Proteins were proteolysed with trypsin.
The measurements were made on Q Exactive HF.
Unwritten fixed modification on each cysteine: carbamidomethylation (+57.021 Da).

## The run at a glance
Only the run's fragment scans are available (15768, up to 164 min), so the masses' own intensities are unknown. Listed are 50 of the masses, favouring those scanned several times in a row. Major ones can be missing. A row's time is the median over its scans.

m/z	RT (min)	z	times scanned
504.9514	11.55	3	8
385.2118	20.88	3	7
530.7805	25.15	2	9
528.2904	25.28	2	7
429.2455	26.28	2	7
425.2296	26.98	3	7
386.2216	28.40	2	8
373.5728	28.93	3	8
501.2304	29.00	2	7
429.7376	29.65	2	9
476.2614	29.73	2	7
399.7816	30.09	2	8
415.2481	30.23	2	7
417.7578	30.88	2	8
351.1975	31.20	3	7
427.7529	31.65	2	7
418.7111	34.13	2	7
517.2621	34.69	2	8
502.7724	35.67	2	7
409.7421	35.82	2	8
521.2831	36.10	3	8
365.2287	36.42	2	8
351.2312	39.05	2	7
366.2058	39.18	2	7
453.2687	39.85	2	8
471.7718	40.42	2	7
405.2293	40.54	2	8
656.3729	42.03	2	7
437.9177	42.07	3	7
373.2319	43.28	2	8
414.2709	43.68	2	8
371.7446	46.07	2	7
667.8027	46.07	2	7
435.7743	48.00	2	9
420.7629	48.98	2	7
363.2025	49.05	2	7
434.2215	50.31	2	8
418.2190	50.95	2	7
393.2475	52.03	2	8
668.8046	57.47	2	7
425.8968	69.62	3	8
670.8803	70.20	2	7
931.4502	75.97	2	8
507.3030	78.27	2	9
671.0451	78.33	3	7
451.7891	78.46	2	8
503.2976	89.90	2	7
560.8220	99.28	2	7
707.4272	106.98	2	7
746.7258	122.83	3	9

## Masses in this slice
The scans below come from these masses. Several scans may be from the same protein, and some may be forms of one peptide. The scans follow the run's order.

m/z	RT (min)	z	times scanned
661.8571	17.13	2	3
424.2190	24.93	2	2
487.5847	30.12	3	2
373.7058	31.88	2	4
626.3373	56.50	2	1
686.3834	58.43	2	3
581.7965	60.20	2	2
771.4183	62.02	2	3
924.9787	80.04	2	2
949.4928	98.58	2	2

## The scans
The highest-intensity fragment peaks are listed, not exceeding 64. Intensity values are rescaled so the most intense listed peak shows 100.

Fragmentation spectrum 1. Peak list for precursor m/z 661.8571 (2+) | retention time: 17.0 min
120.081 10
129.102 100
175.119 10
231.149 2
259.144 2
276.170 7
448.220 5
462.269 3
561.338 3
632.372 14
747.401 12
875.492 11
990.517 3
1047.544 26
Identified fragments: 1047.54 y10, 632.37 y6, 747.40 y7, 875.49 y8, 120.08 F immonium, 175.12 y1, 276.17 b2, 448.22 b4, 990.52 y9, 462.27 y4, 561.34 y5, 259.14 b2-NH3
Ranking: {"FKGDKDAVSTVR": "99%"}

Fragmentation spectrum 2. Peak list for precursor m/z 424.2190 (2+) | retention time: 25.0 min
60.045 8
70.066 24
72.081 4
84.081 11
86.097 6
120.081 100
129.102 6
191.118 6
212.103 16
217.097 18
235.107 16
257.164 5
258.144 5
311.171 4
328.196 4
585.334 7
Identified fragments: no assignments
Ranking: no confident match

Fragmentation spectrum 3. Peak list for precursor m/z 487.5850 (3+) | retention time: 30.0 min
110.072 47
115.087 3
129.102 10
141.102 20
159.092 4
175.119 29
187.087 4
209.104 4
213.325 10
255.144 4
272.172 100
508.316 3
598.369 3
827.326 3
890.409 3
Identified fragments: 272.17 y2, 175.12 y1, 255.14 y2-NH3, 890.41 b9
Ranking: {"VVAGYDGDLDALPR": "60%"}

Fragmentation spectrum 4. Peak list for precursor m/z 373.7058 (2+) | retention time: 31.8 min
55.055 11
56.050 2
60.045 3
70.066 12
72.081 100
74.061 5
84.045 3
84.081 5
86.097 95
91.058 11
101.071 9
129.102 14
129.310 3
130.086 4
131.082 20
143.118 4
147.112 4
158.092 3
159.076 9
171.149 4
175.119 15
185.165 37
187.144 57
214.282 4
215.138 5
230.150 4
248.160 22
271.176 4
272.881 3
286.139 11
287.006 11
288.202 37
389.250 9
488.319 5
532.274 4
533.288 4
Identified fragments: no assignments
Ranking: no confident match

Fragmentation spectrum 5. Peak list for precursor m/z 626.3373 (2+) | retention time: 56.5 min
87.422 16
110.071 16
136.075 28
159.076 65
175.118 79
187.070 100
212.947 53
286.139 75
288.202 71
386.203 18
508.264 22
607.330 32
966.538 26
Identified fragments: 187.07 b2, 175.12 y1, 286.14 b3, 288.20 y2, 159.08 a2, 966.54 y10
Ranking: {"ADVAAGGPDLPLR": "90%"}

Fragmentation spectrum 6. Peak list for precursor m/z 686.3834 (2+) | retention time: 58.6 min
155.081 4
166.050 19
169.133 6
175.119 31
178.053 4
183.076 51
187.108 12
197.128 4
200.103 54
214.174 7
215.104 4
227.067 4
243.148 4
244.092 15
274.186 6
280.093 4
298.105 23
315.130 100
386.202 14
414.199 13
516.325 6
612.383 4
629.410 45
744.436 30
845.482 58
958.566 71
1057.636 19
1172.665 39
Identified fragments: 315.13 b3, 958.57 y8, 845.48 y7, 200.10 b2, 183.08 b2-NH3, 629.41 y5, 1172.67 y10, 175.12 y1, 744.44 y6, 298.11 b3-NH3, 1057.64 y9, 244.09 internal QD, 386.20 a4, 414.20 b4, 187.11 internal DV-CO, 516.33 y4, 274.19 y2, 215.10 internal DV, 612.38 y5-NH3
Ranking: {"AQDVLTDLNKVR": "99%"}

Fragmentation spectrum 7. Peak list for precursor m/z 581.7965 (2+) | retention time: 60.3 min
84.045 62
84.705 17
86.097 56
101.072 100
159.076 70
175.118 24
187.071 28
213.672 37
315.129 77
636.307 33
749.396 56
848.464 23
Identified fragments: 101.07 Q immonium, 315.13 b3, 159.08 a2, 84.05 E-H2O immonium, 86.10 L/I immonium, 749.40 y6, 636.31 y5, 187.07 b2, 175.12 y1, 848.46 y7
Ranking: {"DAQVIAENFR": "99%"}

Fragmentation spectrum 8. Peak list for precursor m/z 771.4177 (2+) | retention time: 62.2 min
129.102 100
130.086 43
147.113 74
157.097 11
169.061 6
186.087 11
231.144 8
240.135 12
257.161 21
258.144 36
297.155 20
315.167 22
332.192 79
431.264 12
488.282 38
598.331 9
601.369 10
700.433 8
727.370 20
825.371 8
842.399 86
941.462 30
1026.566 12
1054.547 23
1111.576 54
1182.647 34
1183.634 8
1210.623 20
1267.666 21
Identified fragments: 129.10 y1-H2O, 842.40 b7, 332.19 y3, 147.11 y1, 1111.58 b10, 130.09 y1-NH3, 488.28 y5, 258.14 y2-NH3, 1182.65 a11, 941.46 b8, 1054.55 b9, 315.17 y3-NH3, 257.16 y2-H2O, 1267.67 b12, 1210.62 b11, 727.37 b6, 431.26 y4, 157.10 internal GV, 186.09 internal GQ, 601.37 y6, 598.33 b5, 700.43 y7, 825.37 b7-NH3
Ranking: {"RVENVEDVLGVGQK": "99%"}

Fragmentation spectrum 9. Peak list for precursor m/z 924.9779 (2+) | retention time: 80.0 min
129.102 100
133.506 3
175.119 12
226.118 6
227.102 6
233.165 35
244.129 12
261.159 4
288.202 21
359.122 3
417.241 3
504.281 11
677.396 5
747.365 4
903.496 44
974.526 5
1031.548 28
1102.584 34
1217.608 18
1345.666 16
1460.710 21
Identified fragments: 903.50 y7, 233.17 a2, 1102.58 y10, 1031.55 y9, 288.20 y2, 1460.71 y13, 1217.61 y11, 1345.67 y12, 175.12 y1, 244.13 internal KD, 504.28 b4, 227.10 internal PE, 226.12 internal GAP, 974.53 y8, 677.40 y5, 747.37 b6, 261.16 b2, 417.24 y3
Ranking: {"FIKDQDAGAPEFLELR": "99%"}

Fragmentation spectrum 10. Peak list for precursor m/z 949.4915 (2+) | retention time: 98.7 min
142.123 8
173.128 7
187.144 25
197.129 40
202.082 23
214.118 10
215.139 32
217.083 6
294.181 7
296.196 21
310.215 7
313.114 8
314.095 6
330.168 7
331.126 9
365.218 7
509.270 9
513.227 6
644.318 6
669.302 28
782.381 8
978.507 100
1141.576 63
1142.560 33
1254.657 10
Identified fragments: 978.51 y9, 1141.58 y10, 197.13 b2-H2O, 215.14 b2, 669.30 y6, 187.14 a2, 202.08 internal NS, 296.20 b3-H2O, 1254.66 y11, 214.12 internal VN, 509.27 y5, 331.13 internal NSE, 782.38 y7, 313.11 internal NSE-H2O, 330.17 internal SEI, 365.22 y3, 310.22 internal PVL, 294.18 y2, 644.32 b6, 217.08 internal SE
Ranking: {"LTVNSEIYPVLCGSAFK": "99%"}

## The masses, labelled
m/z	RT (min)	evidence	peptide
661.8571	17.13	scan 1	FKGDKDAVSTVR
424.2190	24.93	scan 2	no label
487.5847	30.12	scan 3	VVAGYDGDLDALPR (uncertain)
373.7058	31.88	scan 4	no label
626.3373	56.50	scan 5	ADVAAGGPDLPLR
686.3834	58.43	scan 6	AQDVLTDLNKVR
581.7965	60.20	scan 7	DAQVIAENFR
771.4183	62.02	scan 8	RVENVEDVLGVGQK
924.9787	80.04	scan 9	FIKDQDAGAPEFLELR
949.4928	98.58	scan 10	LTVNSEIYPVLCGSAFK